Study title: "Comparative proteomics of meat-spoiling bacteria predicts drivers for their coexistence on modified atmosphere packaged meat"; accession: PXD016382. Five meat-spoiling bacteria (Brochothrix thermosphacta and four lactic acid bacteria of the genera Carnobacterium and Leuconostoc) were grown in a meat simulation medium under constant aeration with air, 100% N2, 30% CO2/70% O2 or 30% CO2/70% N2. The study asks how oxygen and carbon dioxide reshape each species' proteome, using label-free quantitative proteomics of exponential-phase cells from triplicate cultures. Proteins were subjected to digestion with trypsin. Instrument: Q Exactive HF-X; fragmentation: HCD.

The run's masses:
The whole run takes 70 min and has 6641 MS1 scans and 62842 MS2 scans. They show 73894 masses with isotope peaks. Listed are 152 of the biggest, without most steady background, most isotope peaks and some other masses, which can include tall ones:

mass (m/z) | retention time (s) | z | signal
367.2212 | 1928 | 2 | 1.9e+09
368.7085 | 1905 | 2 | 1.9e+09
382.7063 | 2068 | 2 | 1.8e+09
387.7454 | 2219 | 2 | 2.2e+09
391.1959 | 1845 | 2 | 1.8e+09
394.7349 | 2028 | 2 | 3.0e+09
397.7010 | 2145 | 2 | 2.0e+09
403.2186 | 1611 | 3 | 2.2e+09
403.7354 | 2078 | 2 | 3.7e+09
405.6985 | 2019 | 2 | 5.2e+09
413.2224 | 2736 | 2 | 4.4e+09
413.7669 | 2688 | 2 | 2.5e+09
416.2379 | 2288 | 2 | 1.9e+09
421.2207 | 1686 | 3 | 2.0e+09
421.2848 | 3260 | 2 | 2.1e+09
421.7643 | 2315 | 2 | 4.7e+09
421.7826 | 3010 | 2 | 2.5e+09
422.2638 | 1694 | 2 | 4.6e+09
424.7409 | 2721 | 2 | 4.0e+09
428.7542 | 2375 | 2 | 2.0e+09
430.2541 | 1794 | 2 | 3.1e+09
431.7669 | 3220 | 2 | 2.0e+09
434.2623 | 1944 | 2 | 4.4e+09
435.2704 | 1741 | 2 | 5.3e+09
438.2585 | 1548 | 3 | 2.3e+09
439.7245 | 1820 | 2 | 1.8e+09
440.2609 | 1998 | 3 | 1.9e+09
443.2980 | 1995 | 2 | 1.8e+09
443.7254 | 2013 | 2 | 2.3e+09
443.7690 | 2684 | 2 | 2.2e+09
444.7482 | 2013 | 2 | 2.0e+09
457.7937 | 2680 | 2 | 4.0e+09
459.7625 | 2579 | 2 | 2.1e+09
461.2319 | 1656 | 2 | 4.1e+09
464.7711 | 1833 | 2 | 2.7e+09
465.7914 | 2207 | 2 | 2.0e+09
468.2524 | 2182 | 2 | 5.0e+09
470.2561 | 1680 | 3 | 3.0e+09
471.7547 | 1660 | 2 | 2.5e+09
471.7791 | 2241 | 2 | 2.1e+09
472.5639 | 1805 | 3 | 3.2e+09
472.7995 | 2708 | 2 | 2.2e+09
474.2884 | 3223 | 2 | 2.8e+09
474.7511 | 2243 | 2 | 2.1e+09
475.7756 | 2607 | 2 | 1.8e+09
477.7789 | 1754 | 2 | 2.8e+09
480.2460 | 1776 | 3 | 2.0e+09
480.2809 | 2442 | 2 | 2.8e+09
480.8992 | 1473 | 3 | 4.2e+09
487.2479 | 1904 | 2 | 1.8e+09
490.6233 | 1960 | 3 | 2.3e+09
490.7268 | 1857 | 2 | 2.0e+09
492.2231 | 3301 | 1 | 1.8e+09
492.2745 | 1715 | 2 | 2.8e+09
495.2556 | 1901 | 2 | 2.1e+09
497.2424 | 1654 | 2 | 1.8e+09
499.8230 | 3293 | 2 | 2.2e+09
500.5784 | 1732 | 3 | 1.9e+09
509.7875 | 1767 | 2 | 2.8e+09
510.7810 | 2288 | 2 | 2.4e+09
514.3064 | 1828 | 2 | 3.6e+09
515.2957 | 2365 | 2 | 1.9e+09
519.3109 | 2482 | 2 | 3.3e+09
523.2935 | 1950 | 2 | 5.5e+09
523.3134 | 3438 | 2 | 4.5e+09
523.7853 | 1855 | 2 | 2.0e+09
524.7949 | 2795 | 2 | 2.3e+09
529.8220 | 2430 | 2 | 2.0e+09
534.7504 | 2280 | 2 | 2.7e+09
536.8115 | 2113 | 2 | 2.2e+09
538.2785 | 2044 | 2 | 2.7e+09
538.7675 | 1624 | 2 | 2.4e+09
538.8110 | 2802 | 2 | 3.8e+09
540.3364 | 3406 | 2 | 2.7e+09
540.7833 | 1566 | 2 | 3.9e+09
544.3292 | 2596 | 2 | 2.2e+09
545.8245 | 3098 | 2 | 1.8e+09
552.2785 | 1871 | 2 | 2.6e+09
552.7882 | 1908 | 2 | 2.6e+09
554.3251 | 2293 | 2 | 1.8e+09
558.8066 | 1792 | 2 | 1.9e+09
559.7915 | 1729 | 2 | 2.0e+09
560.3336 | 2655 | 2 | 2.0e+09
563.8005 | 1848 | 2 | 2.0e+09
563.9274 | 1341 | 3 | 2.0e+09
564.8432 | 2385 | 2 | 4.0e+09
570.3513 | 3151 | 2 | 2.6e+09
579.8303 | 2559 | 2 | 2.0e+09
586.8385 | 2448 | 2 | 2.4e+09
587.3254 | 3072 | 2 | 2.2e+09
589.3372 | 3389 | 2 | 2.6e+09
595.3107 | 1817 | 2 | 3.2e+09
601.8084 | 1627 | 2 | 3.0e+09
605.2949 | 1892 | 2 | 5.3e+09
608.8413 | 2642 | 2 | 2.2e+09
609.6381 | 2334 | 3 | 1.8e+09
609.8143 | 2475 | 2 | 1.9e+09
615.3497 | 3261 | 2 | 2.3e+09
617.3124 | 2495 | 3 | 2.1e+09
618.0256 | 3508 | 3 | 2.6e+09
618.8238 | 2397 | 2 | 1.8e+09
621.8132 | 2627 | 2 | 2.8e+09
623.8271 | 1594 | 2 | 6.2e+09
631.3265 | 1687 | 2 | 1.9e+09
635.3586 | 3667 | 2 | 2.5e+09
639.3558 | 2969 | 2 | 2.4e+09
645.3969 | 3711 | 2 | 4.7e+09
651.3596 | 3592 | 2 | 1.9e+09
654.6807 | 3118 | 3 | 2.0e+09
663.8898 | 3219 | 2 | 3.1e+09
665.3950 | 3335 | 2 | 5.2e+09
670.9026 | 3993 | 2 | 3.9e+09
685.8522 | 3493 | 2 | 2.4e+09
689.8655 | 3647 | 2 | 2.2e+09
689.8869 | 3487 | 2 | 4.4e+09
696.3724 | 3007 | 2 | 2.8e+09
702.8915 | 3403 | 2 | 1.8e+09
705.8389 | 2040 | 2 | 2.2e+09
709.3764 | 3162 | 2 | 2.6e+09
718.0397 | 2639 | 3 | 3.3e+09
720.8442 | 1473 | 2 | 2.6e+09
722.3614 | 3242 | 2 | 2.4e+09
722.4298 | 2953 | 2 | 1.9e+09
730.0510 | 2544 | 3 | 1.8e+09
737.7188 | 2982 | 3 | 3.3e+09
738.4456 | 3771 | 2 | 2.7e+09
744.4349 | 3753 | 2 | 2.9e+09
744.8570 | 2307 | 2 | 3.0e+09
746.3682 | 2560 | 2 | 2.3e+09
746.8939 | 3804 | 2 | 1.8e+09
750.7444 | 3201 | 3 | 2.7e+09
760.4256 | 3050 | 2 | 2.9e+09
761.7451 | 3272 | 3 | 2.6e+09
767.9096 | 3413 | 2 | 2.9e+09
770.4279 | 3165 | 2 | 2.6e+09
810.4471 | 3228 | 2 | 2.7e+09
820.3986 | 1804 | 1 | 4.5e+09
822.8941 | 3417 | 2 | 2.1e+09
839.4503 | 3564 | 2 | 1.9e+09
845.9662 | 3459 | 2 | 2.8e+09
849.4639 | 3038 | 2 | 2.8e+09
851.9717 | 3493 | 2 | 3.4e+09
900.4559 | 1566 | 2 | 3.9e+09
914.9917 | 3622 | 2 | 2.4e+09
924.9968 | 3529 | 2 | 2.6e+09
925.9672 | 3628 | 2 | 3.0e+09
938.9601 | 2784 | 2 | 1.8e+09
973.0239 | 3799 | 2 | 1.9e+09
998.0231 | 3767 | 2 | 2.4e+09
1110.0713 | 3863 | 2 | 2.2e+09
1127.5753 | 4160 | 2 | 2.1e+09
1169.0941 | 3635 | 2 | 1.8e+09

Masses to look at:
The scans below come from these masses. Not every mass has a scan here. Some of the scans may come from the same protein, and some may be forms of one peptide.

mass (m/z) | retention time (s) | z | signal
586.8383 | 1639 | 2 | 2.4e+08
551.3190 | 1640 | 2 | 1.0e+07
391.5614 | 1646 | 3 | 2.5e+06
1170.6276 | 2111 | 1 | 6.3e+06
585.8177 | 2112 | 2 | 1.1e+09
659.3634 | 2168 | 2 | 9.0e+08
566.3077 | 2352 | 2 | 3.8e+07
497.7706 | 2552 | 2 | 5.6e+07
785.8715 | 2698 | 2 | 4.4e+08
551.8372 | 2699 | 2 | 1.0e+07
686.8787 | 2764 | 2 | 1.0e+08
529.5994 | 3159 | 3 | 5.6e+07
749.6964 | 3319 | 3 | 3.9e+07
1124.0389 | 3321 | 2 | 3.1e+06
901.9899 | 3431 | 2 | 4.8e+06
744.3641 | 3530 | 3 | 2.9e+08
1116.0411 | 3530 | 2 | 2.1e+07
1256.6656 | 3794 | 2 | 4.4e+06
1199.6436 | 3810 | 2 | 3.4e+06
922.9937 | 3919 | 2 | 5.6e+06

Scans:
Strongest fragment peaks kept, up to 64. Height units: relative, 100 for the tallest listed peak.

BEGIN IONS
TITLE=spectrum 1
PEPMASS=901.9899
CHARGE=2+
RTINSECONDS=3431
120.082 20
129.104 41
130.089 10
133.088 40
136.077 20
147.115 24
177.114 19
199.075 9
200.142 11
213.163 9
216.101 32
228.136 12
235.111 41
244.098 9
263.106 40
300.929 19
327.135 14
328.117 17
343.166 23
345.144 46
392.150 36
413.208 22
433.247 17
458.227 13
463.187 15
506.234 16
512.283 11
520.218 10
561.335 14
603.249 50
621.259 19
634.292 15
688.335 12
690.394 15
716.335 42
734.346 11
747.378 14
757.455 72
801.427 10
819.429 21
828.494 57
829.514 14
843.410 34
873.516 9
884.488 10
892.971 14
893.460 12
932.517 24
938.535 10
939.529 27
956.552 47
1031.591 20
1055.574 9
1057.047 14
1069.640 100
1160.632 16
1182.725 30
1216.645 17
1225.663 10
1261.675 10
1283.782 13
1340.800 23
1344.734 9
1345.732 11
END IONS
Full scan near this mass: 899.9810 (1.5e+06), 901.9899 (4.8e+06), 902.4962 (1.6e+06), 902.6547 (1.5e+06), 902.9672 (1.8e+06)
Top candidate: DFEAGTIIQAPVTDVVK (confident, 99%)
Source protein: 30S ribosomal protein S1 (rpsA, A0AAW9K3U8)
Peak annotations:
147.115,y1
561.335,y5
757.455,y7
828.494,y8
956.552,y9
1069.640,y10
1182.725,y11
1283.782,y12
1340.800,y13
263.106,b2
392.150,b3
463.187,b4
621.259,b6
734.346,b7
129.104,y1-H2O
130.089,y1-NH3
938.535,y9-H2O
939.529,y9-NH3
603.249,b6-H2O
716.335,b7-H2O
235.111,a2
413.208,int. PVTD
512.283,int. PVTDV
120.082,immonium F

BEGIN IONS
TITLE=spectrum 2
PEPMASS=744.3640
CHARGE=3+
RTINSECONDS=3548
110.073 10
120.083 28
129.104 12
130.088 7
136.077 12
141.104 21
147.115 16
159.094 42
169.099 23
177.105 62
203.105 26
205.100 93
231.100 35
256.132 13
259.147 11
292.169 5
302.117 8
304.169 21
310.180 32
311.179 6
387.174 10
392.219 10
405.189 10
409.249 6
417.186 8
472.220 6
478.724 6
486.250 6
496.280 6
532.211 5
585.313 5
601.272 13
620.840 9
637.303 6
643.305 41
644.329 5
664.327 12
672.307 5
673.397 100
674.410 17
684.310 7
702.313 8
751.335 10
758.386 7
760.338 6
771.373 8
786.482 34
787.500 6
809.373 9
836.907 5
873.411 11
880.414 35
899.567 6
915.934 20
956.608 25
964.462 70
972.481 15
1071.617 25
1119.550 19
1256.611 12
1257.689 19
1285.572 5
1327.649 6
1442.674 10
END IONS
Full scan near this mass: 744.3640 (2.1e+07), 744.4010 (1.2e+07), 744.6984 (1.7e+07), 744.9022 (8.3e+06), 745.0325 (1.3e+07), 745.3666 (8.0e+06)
Top candidate: GFVPASMVDAHFVDDFSVYK (confident, 99%)
Source protein: 30S ribosomal protein S1 (rpsA, A0AAW9K3U8)
Peak annotations:
147.115,y1
310.180,y2
409.249,y3
496.280,y4
758.386,y6
873.411,y7
972.481,y8
1119.550,y9
1256.611,y10
1327.649,y11
664.327,y11^2
1442.674,y12
771.373,y13^2
880.414,y15^2
915.934,y16^2
964.462,y17^2
643.305,y17^3
205.100,b2
304.169,b3
129.104,y1-H2O
130.088,y1-NH3
292.169,y2-H2O
392.219,y3-NH3
177.105,a2
141.104,int. PA-CO
169.099,int. PA
256.132,int. PAS
387.174,int. PASM
417.186,int. MVDA
601.272,int. PASMVD
110.073,immonium H
120.083,immonium F
136.077,immonium Y

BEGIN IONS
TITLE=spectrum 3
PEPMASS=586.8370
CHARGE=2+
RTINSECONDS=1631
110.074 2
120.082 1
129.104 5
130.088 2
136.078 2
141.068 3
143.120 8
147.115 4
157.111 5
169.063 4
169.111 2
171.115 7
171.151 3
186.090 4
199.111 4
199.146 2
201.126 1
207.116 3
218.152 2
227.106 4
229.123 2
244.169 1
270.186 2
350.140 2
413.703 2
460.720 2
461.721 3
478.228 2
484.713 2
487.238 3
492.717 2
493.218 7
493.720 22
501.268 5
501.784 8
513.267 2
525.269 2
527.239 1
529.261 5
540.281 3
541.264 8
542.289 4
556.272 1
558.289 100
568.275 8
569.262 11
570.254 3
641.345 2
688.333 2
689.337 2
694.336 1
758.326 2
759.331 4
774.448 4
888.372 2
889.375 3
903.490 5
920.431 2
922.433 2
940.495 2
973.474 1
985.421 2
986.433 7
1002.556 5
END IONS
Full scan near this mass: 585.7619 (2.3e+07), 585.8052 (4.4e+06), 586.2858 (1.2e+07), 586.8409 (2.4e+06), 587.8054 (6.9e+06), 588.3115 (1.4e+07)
Top candidate: AVVEAEKEVAK (fairly confident, 90%)
Source protein: 30S ribosomal protein S1 (rpsA, A0AAW9K3U8)
Peak annotations:
147.115,y1
218.152,y2
774.448,y7
903.490,y8
1002.556,y9
501.784,y9^2
171.115,b2
270.186,b3
129.104,y1-H2O
130.088,y1-NH3
201.126,y2-NH3
143.120,a2

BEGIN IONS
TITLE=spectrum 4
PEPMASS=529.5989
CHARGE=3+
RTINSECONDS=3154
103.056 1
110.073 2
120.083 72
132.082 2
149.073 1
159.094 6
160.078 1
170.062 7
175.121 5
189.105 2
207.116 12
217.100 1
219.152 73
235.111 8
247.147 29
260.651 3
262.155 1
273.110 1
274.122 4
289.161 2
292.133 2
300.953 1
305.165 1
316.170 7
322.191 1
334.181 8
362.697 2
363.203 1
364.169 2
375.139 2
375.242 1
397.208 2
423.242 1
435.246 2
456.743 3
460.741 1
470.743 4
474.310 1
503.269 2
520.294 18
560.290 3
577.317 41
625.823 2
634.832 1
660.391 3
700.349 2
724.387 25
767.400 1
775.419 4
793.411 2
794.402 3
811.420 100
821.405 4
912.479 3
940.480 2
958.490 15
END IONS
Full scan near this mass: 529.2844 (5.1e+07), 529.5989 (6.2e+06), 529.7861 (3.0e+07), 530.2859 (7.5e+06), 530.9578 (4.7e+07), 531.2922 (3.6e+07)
Top candidate: WMENIHDWVISR selected as M+1 (fairly confident, 90%)
Source protein: Valine--tRNA ligase (valS, A0AAW9KDL0)
Peak annotations:
175.121,y1
262.155,y2
375.242,y3
474.310,y4
660.391,y5
775.419,y6
912.479,y7
456.743,y7^2
634.832,y10^2
700.349,y11^2
625.823,y10-H2O^2
110.073,immonium H
159.094,immonium W
Probable second peptide in the scan: VFSFGPTFR (2+), giving b2 247.147, y2 322.191, b3 334.181, y3 423.242, y4 520.294, y5 577.317, y6 724.387, y7 811.420, y8 958.490

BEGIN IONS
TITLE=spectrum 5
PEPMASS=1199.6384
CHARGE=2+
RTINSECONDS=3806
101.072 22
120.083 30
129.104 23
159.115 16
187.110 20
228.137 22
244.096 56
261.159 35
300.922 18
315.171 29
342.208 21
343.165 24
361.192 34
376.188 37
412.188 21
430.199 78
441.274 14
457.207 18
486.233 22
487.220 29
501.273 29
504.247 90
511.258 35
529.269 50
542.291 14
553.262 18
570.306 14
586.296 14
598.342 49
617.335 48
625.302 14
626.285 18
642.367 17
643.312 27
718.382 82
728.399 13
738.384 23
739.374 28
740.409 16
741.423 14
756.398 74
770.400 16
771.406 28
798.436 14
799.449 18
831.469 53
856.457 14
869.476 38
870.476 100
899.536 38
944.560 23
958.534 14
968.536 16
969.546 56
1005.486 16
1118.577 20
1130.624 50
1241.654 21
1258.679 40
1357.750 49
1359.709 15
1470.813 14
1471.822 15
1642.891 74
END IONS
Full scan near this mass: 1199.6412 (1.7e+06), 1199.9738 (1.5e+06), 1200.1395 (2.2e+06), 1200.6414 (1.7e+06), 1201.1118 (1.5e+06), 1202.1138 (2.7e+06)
Top candidate: SVQDVNIGDIVQGEILTIQDNK (confident, 99%)
Source protein: 30S ribosomal protein S1 (rpsA, A0AAW9K3U8)
Peak annotations:
261.159,y2
376.188,y3
504.247,y4
617.335,y5
718.382,y6
831.469,y7
944.560,y8
1130.624,y10
1258.679,y11
1357.750,y12
1642.891,y15
187.110,b2
315.171,b3
430.199,b4
529.269,b5
643.312,b6
756.398,b7
129.104,y1-H2O
486.233,y4-H2O
487.220,y4-NH3
1241.654,y11-NH3
869.476,y16-H2O^2
412.188,b4-H2O
511.258,b5-H2O
625.302,b6-H2O
626.285,b6-NH3
738.384,b7-H2O
739.374,b7-NH3
159.115,a2
501.273,a5
728.399,a7
228.137,int. VQ
244.096,int. QD
343.165,int. VQD
457.207,int. QDVN
101.072,immonium Q

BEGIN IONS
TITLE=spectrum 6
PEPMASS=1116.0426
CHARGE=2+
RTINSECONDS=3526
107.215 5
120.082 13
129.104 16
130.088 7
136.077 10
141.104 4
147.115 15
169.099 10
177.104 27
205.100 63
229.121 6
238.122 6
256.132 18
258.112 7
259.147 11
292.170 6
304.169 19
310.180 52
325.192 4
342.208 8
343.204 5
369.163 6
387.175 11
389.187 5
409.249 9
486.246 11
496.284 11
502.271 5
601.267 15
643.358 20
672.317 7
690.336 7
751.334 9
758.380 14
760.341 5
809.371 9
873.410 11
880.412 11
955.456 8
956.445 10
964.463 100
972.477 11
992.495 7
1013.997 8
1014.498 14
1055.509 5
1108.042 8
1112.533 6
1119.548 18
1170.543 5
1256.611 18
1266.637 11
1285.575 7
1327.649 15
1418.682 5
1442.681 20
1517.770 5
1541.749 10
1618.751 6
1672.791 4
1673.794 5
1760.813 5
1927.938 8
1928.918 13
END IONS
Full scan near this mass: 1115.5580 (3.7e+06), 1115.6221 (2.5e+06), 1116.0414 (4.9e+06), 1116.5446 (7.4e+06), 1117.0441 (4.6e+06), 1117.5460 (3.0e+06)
The same neutral mass as scan 2, at another charge and at about the same time. The peaks in common include scan 2's y7, y8, y9, y10, y11, y12, y15^2 and y17^2.
Top candidate: GFVPASMVDAHFVDDFSVYK (confident, 99%)
Source protein: 30S ribosomal protein S1 (rpsA, A0AAW9K3U8)
Peak annotations:
147.115,y1
310.180,y2
409.249,y3
496.284,y4
643.358,y5
758.380,y6
873.410,y7
972.477,y8
1119.548,y9
1256.611,y10
1327.649,y11
1442.681,y12
1541.749,y13
1672.791,y14
880.412,y15^2
964.463,y17^2
1013.997,y18^2
205.100,b2
304.169,b3
690.336,b7
1112.533,b11
129.104,y1-H2O
130.088,y1-NH3
292.170,y2-H2O
955.456,y8-NH3
177.104,a2
141.104,int. PA-CO
169.099,int. PA
238.122,int. PAS-H2O
256.132,int. PAS
387.175,int. PASM
389.187,int. ASMV
486.246,int. PASMV
120.082,immonium F
136.077,immonium Y
1014.498,y18^2 iso1
1673.794,y14 iso1

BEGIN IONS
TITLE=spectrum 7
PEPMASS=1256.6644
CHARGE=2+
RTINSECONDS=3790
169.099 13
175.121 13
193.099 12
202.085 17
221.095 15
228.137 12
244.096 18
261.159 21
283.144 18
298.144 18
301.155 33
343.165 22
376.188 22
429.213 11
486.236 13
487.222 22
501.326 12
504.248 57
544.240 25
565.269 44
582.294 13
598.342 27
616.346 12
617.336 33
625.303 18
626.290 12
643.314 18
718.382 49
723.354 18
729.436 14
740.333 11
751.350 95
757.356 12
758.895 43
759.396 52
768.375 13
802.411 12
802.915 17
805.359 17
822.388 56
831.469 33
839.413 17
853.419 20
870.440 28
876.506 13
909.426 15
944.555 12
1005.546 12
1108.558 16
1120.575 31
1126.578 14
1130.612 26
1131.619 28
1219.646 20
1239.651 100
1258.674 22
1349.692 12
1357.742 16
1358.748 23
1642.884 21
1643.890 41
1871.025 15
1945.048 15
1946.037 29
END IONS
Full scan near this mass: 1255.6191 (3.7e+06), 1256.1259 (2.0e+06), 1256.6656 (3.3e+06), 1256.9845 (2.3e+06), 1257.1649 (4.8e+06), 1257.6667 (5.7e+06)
Against scan 5, the neutral mass is about 114.05 Da heavier. Shared peaks include scan 5's y5, y6, y7, y8, y10, y11, y12 and y15. Moved by the same mass: scan 5's b2 to 301.155 (b3 here), b3 to 429.213 (b4 here), b4 to 544.240 (b5 here), b5 to 643.314 (b6 here), b6 to 757.356 (b7 here).
Top candidate: NSVQDVNIGDIVQGEILTIQDNK (confident, 99%)
Source protein: 30S ribosomal protein S1 (rpsA, A0AAW9K3U8)
Peak annotations:
261.159,y2
376.188,y3
504.248,y4
617.336,y5
718.382,y6
831.469,y7
944.555,y8
1130.612,y10
1258.674,y11
1357.742,y12
1642.884,y15
202.085,b2
301.155,b3
429.213,b4
544.240,b5
643.314,b6
757.356,b7
870.440,b8
486.236,y4-H2O
487.222,y4-NH3
283.144,b3-H2O
625.303,b6-H2O
626.290,b6-NH3
740.333,b7-NH3
853.419,b8-NH3
343.165,int. VQD
1131.619,y10 iso1
1358.748,y12 iso1

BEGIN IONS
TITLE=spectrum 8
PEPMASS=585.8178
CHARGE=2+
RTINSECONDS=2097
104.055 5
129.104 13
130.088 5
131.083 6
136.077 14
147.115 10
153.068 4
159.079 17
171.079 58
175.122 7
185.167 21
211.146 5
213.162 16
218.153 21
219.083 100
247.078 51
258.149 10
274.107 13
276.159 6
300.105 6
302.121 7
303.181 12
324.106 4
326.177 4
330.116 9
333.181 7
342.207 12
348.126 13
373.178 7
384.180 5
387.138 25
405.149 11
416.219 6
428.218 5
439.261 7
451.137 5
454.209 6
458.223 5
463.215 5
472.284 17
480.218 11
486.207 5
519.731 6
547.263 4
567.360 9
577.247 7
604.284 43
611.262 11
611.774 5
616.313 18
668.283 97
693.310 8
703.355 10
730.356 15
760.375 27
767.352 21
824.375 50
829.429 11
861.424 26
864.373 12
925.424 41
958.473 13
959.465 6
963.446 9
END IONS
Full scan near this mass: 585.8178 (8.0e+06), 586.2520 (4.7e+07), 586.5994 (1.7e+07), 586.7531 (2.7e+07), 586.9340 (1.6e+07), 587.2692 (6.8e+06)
Top candidate: VLEVNPTDQR (fairly confident, 90%)
Source protein: 30S ribosomal protein S1 (rpsA, A0AAW9K3U8)
Peak annotations:
175.122,y1
303.181,y2
616.313,y5
730.356,y6
829.429,y7
958.473,y8
213.162,b2
342.207,b3
185.167,a2
Probable second peptide in the scan: DMTGVGMM[+15.9949]DAK (2+), giving y1 147.115, y2 218.153, b2 247.078, y3 333.181, b3 348.126, b4 405.149, y4 480.218, y5 611.262, y6 668.283, y7 767.352, y8 824.375, y9 925.424

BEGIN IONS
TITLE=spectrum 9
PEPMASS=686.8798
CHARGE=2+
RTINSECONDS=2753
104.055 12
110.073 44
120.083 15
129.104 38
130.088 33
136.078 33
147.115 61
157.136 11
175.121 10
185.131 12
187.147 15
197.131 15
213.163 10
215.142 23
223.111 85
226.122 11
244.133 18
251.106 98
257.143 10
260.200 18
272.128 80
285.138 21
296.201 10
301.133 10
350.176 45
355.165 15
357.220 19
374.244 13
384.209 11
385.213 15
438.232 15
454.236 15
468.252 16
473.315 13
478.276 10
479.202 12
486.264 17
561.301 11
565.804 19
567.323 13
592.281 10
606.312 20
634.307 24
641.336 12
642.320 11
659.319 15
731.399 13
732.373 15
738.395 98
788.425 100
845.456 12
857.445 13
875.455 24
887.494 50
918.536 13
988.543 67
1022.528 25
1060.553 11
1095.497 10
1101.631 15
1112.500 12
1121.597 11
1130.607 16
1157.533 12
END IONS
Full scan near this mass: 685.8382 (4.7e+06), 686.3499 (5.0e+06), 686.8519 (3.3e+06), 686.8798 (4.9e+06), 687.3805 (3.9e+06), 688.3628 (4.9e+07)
Top candidate: GDVLTVGEEVQVK (confident, 99%)
Source protein: 30S ribosomal protein S1 (rpsA, A0AAW9K3U8)
Peak annotations:
147.115,y1
374.244,y3
473.315,y4
731.399,y6
788.425,y7
887.494,y8
988.543,y9
1101.631,y10
272.128,b3
385.213,b4
486.264,b5
129.104,y1-H2O
130.088,y1-NH3
357.220,y3-NH3
468.252,b5-H2O
567.323,b6-H2O
244.133,a3

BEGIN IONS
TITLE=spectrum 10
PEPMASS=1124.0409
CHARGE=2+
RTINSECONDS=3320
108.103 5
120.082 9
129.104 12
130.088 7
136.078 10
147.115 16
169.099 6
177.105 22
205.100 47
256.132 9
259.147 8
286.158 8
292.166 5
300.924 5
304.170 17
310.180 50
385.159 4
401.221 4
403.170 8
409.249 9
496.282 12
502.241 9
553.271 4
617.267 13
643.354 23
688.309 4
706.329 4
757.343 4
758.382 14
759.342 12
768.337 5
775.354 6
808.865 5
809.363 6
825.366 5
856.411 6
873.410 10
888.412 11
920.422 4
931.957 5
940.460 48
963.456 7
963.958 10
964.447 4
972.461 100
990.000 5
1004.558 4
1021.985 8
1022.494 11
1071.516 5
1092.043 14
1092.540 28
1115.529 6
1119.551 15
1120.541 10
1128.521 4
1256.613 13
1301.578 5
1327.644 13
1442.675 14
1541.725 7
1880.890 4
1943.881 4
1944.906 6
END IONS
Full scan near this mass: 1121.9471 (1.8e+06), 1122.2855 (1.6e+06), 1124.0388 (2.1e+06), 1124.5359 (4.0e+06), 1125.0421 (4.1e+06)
Against scan 6, this peptide measures about 16.00 Da heavier. Recurring here: that scan's y5, y6, y7, y9, y10, y11, y12 and y13. Moved by the same mass, divided by the ion's charge: that scan's b7 to 706.329, b11 to 1128.521, y15^2 to 888.412, y18^2 to 1021.985.
Top candidate: GFVPASM[+15.9949]VDAHFVDDFSVYK (confident, 99%)
Source protein: 30S ribosomal protein S1 (rpsA, A0AAW9K3U8)
Peak annotations:
147.115,y1
310.180,y2
409.249,y3
496.282,y4
643.354,y5
758.382,y6
873.410,y7
1119.551,y9
1256.613,y10
1327.644,y11
1442.675,y12
1541.725,y13
888.412,y15^2
1943.881,y17
1021.985,y18^2
205.100,b2
304.170,b3
401.221,b4
706.329,b7
920.422,b9
1128.521,b11
129.104,y1-H2O
130.088,y1-NH3
292.166,y2-H2O
856.411,y15-CH4SO^2
963.456,y17-H2O^2
963.958,y17-NH3^2
286.158,b3-H2O
688.309,b7-H2O
177.105,a2
1092.043,precursor-CH4SO^2
1115.529,precursor-NH3^2
169.099,int. PA
256.132,int. PAS
403.170,int. PASM[+15.9949]
502.241,int. PASM[+15.9949]V
617.267,int. PASM[+15.9949]VD
120.082,immonium F
136.078,immonium Y
1022.494,y18^2 iso1
1092.540,precursor-CH4SO^2 iso1

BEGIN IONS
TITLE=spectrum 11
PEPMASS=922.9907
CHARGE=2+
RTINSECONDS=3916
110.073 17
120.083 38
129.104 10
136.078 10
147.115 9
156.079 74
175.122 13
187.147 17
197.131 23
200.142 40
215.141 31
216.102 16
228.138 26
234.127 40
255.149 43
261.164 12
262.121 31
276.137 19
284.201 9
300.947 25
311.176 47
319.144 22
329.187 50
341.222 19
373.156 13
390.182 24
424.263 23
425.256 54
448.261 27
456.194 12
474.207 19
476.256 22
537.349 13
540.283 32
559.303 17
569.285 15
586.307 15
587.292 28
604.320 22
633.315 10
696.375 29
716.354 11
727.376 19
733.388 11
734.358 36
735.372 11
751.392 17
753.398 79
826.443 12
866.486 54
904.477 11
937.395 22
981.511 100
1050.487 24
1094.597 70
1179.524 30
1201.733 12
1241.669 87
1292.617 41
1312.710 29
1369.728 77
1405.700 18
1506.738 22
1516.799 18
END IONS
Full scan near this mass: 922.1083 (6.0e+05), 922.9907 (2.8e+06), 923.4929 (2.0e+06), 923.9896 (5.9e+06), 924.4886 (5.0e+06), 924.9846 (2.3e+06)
Top candidate: LTNFGAFIDLGGVDGLVH (confident, 99%)
Source protein: 30S ribosomal protein S1 (rpsA, A0AAW9K3U8)
Peak annotations:
156.079,y1
255.149,y2
425.256,y4
540.283,y5
696.375,y7
753.398,y8
866.486,y9
981.511,y10
1094.597,y11
1241.669,y12
1312.710,y13
1369.728,y14
1516.799,y15
215.141,b2
329.187,b3
476.256,b4
604.320,b6
751.392,b7
197.131,b2-H2O
311.176,b3-H2O
586.307,b6-H2O
587.292,b6-NH3
734.358,b7-NH3
187.147,a2
448.261,a4
216.102,int. TN
228.138,int. LGG
234.127,int. NF-CO
261.164,int. FI
262.121,int. NF
276.137,int. FGA
319.144,int. NFG
390.182,int. NFGA
110.073,immonium H
120.083,immonium F

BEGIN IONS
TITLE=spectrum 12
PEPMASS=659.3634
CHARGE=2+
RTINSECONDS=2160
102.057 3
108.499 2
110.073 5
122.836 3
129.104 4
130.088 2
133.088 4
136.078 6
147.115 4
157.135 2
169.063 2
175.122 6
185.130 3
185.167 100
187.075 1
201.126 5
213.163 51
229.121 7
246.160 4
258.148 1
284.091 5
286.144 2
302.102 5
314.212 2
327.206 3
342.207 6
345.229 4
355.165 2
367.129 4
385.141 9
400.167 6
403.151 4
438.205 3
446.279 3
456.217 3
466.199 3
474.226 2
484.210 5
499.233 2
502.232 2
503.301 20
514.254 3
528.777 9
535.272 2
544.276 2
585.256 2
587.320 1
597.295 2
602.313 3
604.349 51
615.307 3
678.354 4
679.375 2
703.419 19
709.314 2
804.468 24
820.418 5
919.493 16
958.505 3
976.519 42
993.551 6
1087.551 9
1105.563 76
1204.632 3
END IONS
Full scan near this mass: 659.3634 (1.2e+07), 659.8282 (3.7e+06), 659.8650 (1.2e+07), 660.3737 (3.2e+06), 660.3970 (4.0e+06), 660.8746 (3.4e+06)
Top candidate: LVEGDTVTGTVAR (confident, 99%)
Source protein: 30S ribosomal protein S1 (rpsA, A0AAW9K3U8)
Peak annotations:
175.122,y1
246.160,y2
345.229,y3
446.279,y4
503.301,y5
604.349,y6
703.419,y7
804.468,y8
919.493,y9
976.519,y10
1105.563,y11
1204.632,y12
213.163,b2
342.207,b3
514.254,b5
615.307,b6
587.320,y6-NH3
958.505,y10-H2O
1087.551,y11-H2O
544.276,y11-H2O^2
597.295,b6-H2O
185.167,a2
314.212,a3
169.063,int. EG-H2O
187.075,int. EG
201.126,int. TV
229.121,int. VE
258.148,int. VTG
284.091,int. EGD-H2O
286.144,int. VEG
302.102,int. EGD
403.151,int. EGDT
102.057,immonium E

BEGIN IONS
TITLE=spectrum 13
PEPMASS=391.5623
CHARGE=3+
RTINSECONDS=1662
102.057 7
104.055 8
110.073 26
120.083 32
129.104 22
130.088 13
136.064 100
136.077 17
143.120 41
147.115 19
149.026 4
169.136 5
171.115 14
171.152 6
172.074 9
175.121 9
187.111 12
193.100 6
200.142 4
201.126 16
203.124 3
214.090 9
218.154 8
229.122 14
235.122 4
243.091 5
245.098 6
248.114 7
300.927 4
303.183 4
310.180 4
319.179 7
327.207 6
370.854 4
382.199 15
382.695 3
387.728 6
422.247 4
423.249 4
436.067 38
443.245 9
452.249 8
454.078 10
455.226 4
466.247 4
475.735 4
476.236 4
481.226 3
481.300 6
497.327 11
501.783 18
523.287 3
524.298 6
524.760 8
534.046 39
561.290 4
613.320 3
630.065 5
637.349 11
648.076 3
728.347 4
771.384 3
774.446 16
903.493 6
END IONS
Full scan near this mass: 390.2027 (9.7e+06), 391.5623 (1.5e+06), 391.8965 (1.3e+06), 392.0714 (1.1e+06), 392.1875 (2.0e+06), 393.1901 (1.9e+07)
Same neutral mass as scan 3, at another charge. The peaks in common include that scan's b2, y1, y2, y7, y8 and y9^2.
Top candidate: AVVEAEKEVAK (confident, 99%)
Source protein: 30S ribosomal protein S1 (rpsA, A0AAW9K3U8)
Peak annotations:
147.115,y1
218.154,y2
774.446,y7
387.728,y7^2
903.493,y8
452.249,y8^2
501.783,y9^2
171.115,b2
129.104,y1-H2O
130.088,y1-NH3
200.142,y2-H2O
201.126,y2-NH3
443.245,y8-H2O^2
143.120,a2
102.057,immonium E

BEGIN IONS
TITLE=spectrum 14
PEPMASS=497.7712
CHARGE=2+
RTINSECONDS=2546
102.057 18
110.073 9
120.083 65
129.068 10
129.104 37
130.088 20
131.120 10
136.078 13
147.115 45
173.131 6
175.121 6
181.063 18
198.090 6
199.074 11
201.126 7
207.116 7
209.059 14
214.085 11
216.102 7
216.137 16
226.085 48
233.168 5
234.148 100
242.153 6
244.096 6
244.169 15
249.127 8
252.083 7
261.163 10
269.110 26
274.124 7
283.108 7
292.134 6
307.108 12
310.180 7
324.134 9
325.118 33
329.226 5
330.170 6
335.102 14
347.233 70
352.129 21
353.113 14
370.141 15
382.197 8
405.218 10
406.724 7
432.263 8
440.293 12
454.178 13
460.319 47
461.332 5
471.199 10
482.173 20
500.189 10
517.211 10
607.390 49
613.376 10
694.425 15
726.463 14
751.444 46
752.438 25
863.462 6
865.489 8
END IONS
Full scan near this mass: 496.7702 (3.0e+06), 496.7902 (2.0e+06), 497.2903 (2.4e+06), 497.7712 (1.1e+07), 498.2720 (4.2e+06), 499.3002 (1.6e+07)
Top candidate: ENGSFLLSK (confident, 99%)
Source protein: 30S ribosomal protein S1 (rpsA, A0AAW9K3U8)
Peak annotations:
147.115,y1
234.148,y2
347.233,y3
460.319,y4
607.390,y5
694.425,y6
751.444,y7
865.489,y8
244.096,b2
129.104,y1-H2O
130.088,y1-NH3
216.137,y2-H2O
329.226,y3-H2O
226.085,b2-H2O
283.108,b3-H2O
370.141,b4-H2O
517.211,b5-H2O
102.057,a1
216.102,a2
173.131,int. LS-CO
201.126,int. LS
233.168,int. FL-CO
261.163,int. FL
274.124,int. GSF-H2O
292.134,int. GSF
405.218,int. GSFL
120.083,immonium F

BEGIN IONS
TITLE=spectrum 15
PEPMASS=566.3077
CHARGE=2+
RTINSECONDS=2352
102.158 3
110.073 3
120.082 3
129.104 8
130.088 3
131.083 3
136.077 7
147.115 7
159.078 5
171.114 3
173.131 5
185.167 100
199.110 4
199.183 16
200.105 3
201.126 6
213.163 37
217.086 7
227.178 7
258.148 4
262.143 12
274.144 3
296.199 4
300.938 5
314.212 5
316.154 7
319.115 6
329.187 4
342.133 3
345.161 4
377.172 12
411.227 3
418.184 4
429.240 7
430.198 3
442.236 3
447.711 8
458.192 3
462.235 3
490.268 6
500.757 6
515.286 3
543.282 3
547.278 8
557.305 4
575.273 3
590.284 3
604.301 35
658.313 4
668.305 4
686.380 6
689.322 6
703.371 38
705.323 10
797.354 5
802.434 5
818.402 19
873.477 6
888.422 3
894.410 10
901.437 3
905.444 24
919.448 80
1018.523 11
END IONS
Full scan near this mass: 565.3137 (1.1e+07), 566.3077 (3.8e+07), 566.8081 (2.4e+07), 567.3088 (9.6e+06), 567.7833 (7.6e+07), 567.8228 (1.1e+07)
Top candidate: ILSINEETGR (fairly confident, 90%)
Source protein: 30S ribosomal protein S1 (rpsA, A0AAW9K3U8)
Peak annotations:
462.235,y4
705.323,y6
818.402,y7
905.444,y8
1018.523,y9
227.178,b2
314.212,b3
888.422,y8-NH3
500.757,y9-H2O^2
296.199,b3-H2O
199.183,a2
557.305,precursor-H2O^2
Probable second peptide in the scan: SHHNVGGLPEDMQFK (3+), giving y1 147.115, b5 575.273, b7 689.322, y6 797.354, y7 894.410

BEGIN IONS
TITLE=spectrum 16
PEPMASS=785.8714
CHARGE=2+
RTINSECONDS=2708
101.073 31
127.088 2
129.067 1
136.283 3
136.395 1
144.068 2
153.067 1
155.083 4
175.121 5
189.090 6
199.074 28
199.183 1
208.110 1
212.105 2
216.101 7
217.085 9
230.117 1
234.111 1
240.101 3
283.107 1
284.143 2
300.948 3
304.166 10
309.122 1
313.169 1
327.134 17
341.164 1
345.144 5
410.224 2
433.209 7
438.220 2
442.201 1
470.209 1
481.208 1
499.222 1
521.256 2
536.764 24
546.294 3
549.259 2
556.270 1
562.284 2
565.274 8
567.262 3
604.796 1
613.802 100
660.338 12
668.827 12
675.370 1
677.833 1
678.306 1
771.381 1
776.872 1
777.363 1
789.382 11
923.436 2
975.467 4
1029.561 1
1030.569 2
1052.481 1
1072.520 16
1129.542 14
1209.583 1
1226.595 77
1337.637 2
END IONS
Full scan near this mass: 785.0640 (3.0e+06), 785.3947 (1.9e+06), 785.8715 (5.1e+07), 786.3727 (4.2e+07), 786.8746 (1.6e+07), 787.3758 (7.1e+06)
Top candidate: DTQPGPWENIEER (confident, 99%)
Source protein: 30S ribosomal protein S1 (rpsA, A0AAW9K3U8)
Peak annotations:
175.121,y1
304.166,y2
433.209,y3
546.294,y4
660.338,y5
789.382,y6
975.467,y7
1072.520,y8
536.764,y8^2
1129.542,y9
565.274,y9^2
1226.595,y10
613.802,y10^2
677.833,y11^2
217.085,b2
345.144,b3
442.201,b4
499.222,b5
771.381,y6-H2O
556.270,y9-H2O^2
604.796,y10-H2O^2
1337.637,y11-NH3
668.827,y11-H2O^2
199.074,b2-H2O
327.134,b3-H2O
481.208,b5-H2O
189.090,a2
776.872,precursor-H2O^2
777.363,precursor-NH3^2
127.088,int. PG-CO
155.083,int. PG
212.105,int. TQ-H2O
230.117,int. TQ
284.143,int. PW
341.164,int. GPW
438.220,int. PGPW
470.209,int. GPWE
567.262,int. PGPWE
101.073,immonium Q

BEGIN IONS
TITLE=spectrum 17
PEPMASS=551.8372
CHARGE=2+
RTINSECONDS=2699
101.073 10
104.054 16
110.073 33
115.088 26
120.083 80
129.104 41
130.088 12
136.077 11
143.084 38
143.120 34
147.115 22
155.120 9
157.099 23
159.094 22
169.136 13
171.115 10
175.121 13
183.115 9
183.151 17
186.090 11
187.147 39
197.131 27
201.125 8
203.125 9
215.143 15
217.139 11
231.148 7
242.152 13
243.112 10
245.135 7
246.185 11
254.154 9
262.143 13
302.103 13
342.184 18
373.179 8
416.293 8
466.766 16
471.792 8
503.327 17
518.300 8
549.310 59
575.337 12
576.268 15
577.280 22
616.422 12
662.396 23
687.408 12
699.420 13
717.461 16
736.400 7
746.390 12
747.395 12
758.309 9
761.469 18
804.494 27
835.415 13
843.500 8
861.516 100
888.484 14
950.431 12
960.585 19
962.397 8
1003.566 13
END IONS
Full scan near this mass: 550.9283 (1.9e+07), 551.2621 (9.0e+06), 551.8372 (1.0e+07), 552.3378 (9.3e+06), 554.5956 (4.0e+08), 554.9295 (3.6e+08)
Top candidate: AAVGSTLSGIVK (confident, 99%)
Source protein: 30S ribosomal protein S1 (rpsA, A0AAW9K3U8)
Peak annotations:
147.115,y1
246.185,y2
416.293,y4
503.327,y5
717.461,y7
804.494,y8
861.516,y9
960.585,y10
143.084,b2
242.152,b3
129.104,y1-H2O
130.088,y1-NH3
843.500,y9-H2O
471.792,y10-H2O^2
115.088,a2
Probable second peptide in the scan: VGGQVLPGFTK (2+), giving b2 157.099, b4 342.184, y5 549.310, y6 662.396, y7 761.469, y10 1003.566

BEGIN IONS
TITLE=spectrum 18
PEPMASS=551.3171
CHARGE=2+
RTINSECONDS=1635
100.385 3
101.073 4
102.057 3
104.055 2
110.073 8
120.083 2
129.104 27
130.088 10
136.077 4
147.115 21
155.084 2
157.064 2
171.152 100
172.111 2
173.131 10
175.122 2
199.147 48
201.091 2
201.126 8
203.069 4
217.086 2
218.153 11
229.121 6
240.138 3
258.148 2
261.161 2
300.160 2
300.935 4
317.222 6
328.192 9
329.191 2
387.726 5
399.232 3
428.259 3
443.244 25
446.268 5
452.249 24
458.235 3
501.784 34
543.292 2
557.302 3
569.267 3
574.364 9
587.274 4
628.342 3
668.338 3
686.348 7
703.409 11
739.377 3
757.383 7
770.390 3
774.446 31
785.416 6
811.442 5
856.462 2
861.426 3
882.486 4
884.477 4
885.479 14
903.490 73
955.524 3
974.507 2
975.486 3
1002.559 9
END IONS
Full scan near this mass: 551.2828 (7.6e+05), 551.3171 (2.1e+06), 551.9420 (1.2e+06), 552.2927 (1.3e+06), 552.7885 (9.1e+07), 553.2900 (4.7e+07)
Against scan 3, the neutral mass is about 71.04 Da lighter. The two peak together, so the shorter may have broken off the longer in the ion source. Recurring here: scan 3's y1, y2, y7, y8, y9 and y9^2. Shifted by that mass: scan 3's b3 to 199.147 (b2 here).
Top candidate: VVEAEKEVAK (confident, 99%)
Source protein: 30S ribosomal protein S1 (rpsA, A0AAW9K3U8)
Peak annotations:
147.115,y1
218.153,y2
317.222,y3
446.268,y4
574.364,y5
703.409,y6
774.446,y7
387.726,y7^2
903.490,y8
452.249,y8^2
1002.559,y9
501.784,y9^2
199.147,b2
328.192,b3
399.232,b4
785.416,b7
884.477,b8
955.524,b9
129.104,y1-H2O
130.088,y1-NH3
201.126,y2-NH3
428.259,y4-H2O
885.479,y8-H2O
443.244,y8-H2O^2
171.152,a2
201.091,int. EA
229.121,int. VE
240.138,int. EK-H2O
258.148,int. EK
300.160,int. VEA
458.235,int. EAEK
102.057,immonium E

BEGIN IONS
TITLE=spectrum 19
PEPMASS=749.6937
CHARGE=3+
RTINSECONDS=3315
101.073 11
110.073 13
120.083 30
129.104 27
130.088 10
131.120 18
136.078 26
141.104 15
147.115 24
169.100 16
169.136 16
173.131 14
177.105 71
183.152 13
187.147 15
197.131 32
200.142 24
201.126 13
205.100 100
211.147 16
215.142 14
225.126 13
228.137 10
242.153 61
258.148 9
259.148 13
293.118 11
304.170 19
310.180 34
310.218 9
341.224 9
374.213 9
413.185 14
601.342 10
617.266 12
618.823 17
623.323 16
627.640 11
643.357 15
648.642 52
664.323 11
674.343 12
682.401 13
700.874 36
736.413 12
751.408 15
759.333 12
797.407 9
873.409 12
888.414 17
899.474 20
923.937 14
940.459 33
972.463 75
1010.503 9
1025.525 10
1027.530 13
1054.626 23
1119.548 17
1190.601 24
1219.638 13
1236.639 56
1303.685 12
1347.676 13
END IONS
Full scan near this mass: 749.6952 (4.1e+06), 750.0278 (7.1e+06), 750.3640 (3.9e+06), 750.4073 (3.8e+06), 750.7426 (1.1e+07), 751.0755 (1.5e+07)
Same neutral mass as scan 10, in a different charge state and at about the same time. Shared peaks include scan 10's b2, b3, y1, y2, y5, y7, y9 and y15^2.
Top candidate: GFVPASM[+15.9949]VDAHFVDDFSVYK (confident, 99%)
Source protein: 30S ribosomal protein S1 (rpsA, A0AAW9K3U8)
Peak annotations:
147.115,y1
310.180,y2
643.357,y5
873.409,y7
1119.548,y9
664.323,y11^2
888.414,y15^2
923.937,y16^2
648.642,y17^3
205.100,b2
304.170,b3
129.104,y1-H2O
130.088,y1-NH3
177.105,a2
617.266,int. PASM[+15.9949]VD
110.073,immonium H
120.083,immonium F
136.078,immonium Y

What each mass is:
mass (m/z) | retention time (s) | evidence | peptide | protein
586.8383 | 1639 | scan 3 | AVVEAEKEVAK | rpsA
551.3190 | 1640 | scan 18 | VVEAEKEVAK | rpsA
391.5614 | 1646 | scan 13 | AVVEAEKEVAK | rpsA
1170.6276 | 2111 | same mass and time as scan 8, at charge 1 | VLEVNPTDQR | rpsA
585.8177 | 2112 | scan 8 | VLEVNPTDQR | rpsA
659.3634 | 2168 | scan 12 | LVEGDTVTGTVAR | rpsA
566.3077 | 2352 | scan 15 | ILSINEETGR | rpsA
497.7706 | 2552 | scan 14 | ENGSFLLSK | rpsA
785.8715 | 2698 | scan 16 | DTQPGPWENIEER | rpsA
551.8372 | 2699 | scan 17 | AAVGSTLSGIVK | rpsA
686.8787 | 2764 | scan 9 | GDVLTVGEEVQVK | rpsA
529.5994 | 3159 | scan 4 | WMENIHDWVISR selected as M+1 | valS
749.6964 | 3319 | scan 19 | GFVPASM[+15.9949]VDAHFVDDFSVYK | rpsA
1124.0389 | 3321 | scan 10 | GFVPASM[+15.9949]VDAHFVDDFSVYK | rpsA
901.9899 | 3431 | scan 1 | DFEAGTIIQAPVTDVVK | rpsA
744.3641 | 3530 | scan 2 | GFVPASMVDAHFVDDFSVYK | rpsA
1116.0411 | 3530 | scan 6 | GFVPASMVDAHFVDDFSVYK | rpsA
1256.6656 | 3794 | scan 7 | NSVQDVNIGDIVQGEILTIQDNK | rpsA
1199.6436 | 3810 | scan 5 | SVQDVNIGDIVQGEILTIQDNK | rpsA
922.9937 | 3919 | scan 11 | LTNFGAFIDLGGVDGLVH | rpsA

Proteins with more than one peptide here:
- Scans 1, 2, 3, 5, 6, 7, 8, 9, 10, 11, 12, 13, 14, 15, 16, 17, 18 and 19: 14 peptides of 30S ribosomal protein S1 (rpsA, A0AAW9K3U8). These scans cover residues 16-38, 88-96, 111-127, 138-157, 181-191, 198-228, 241-263, 270-294 and 340-349 of its 402 residues.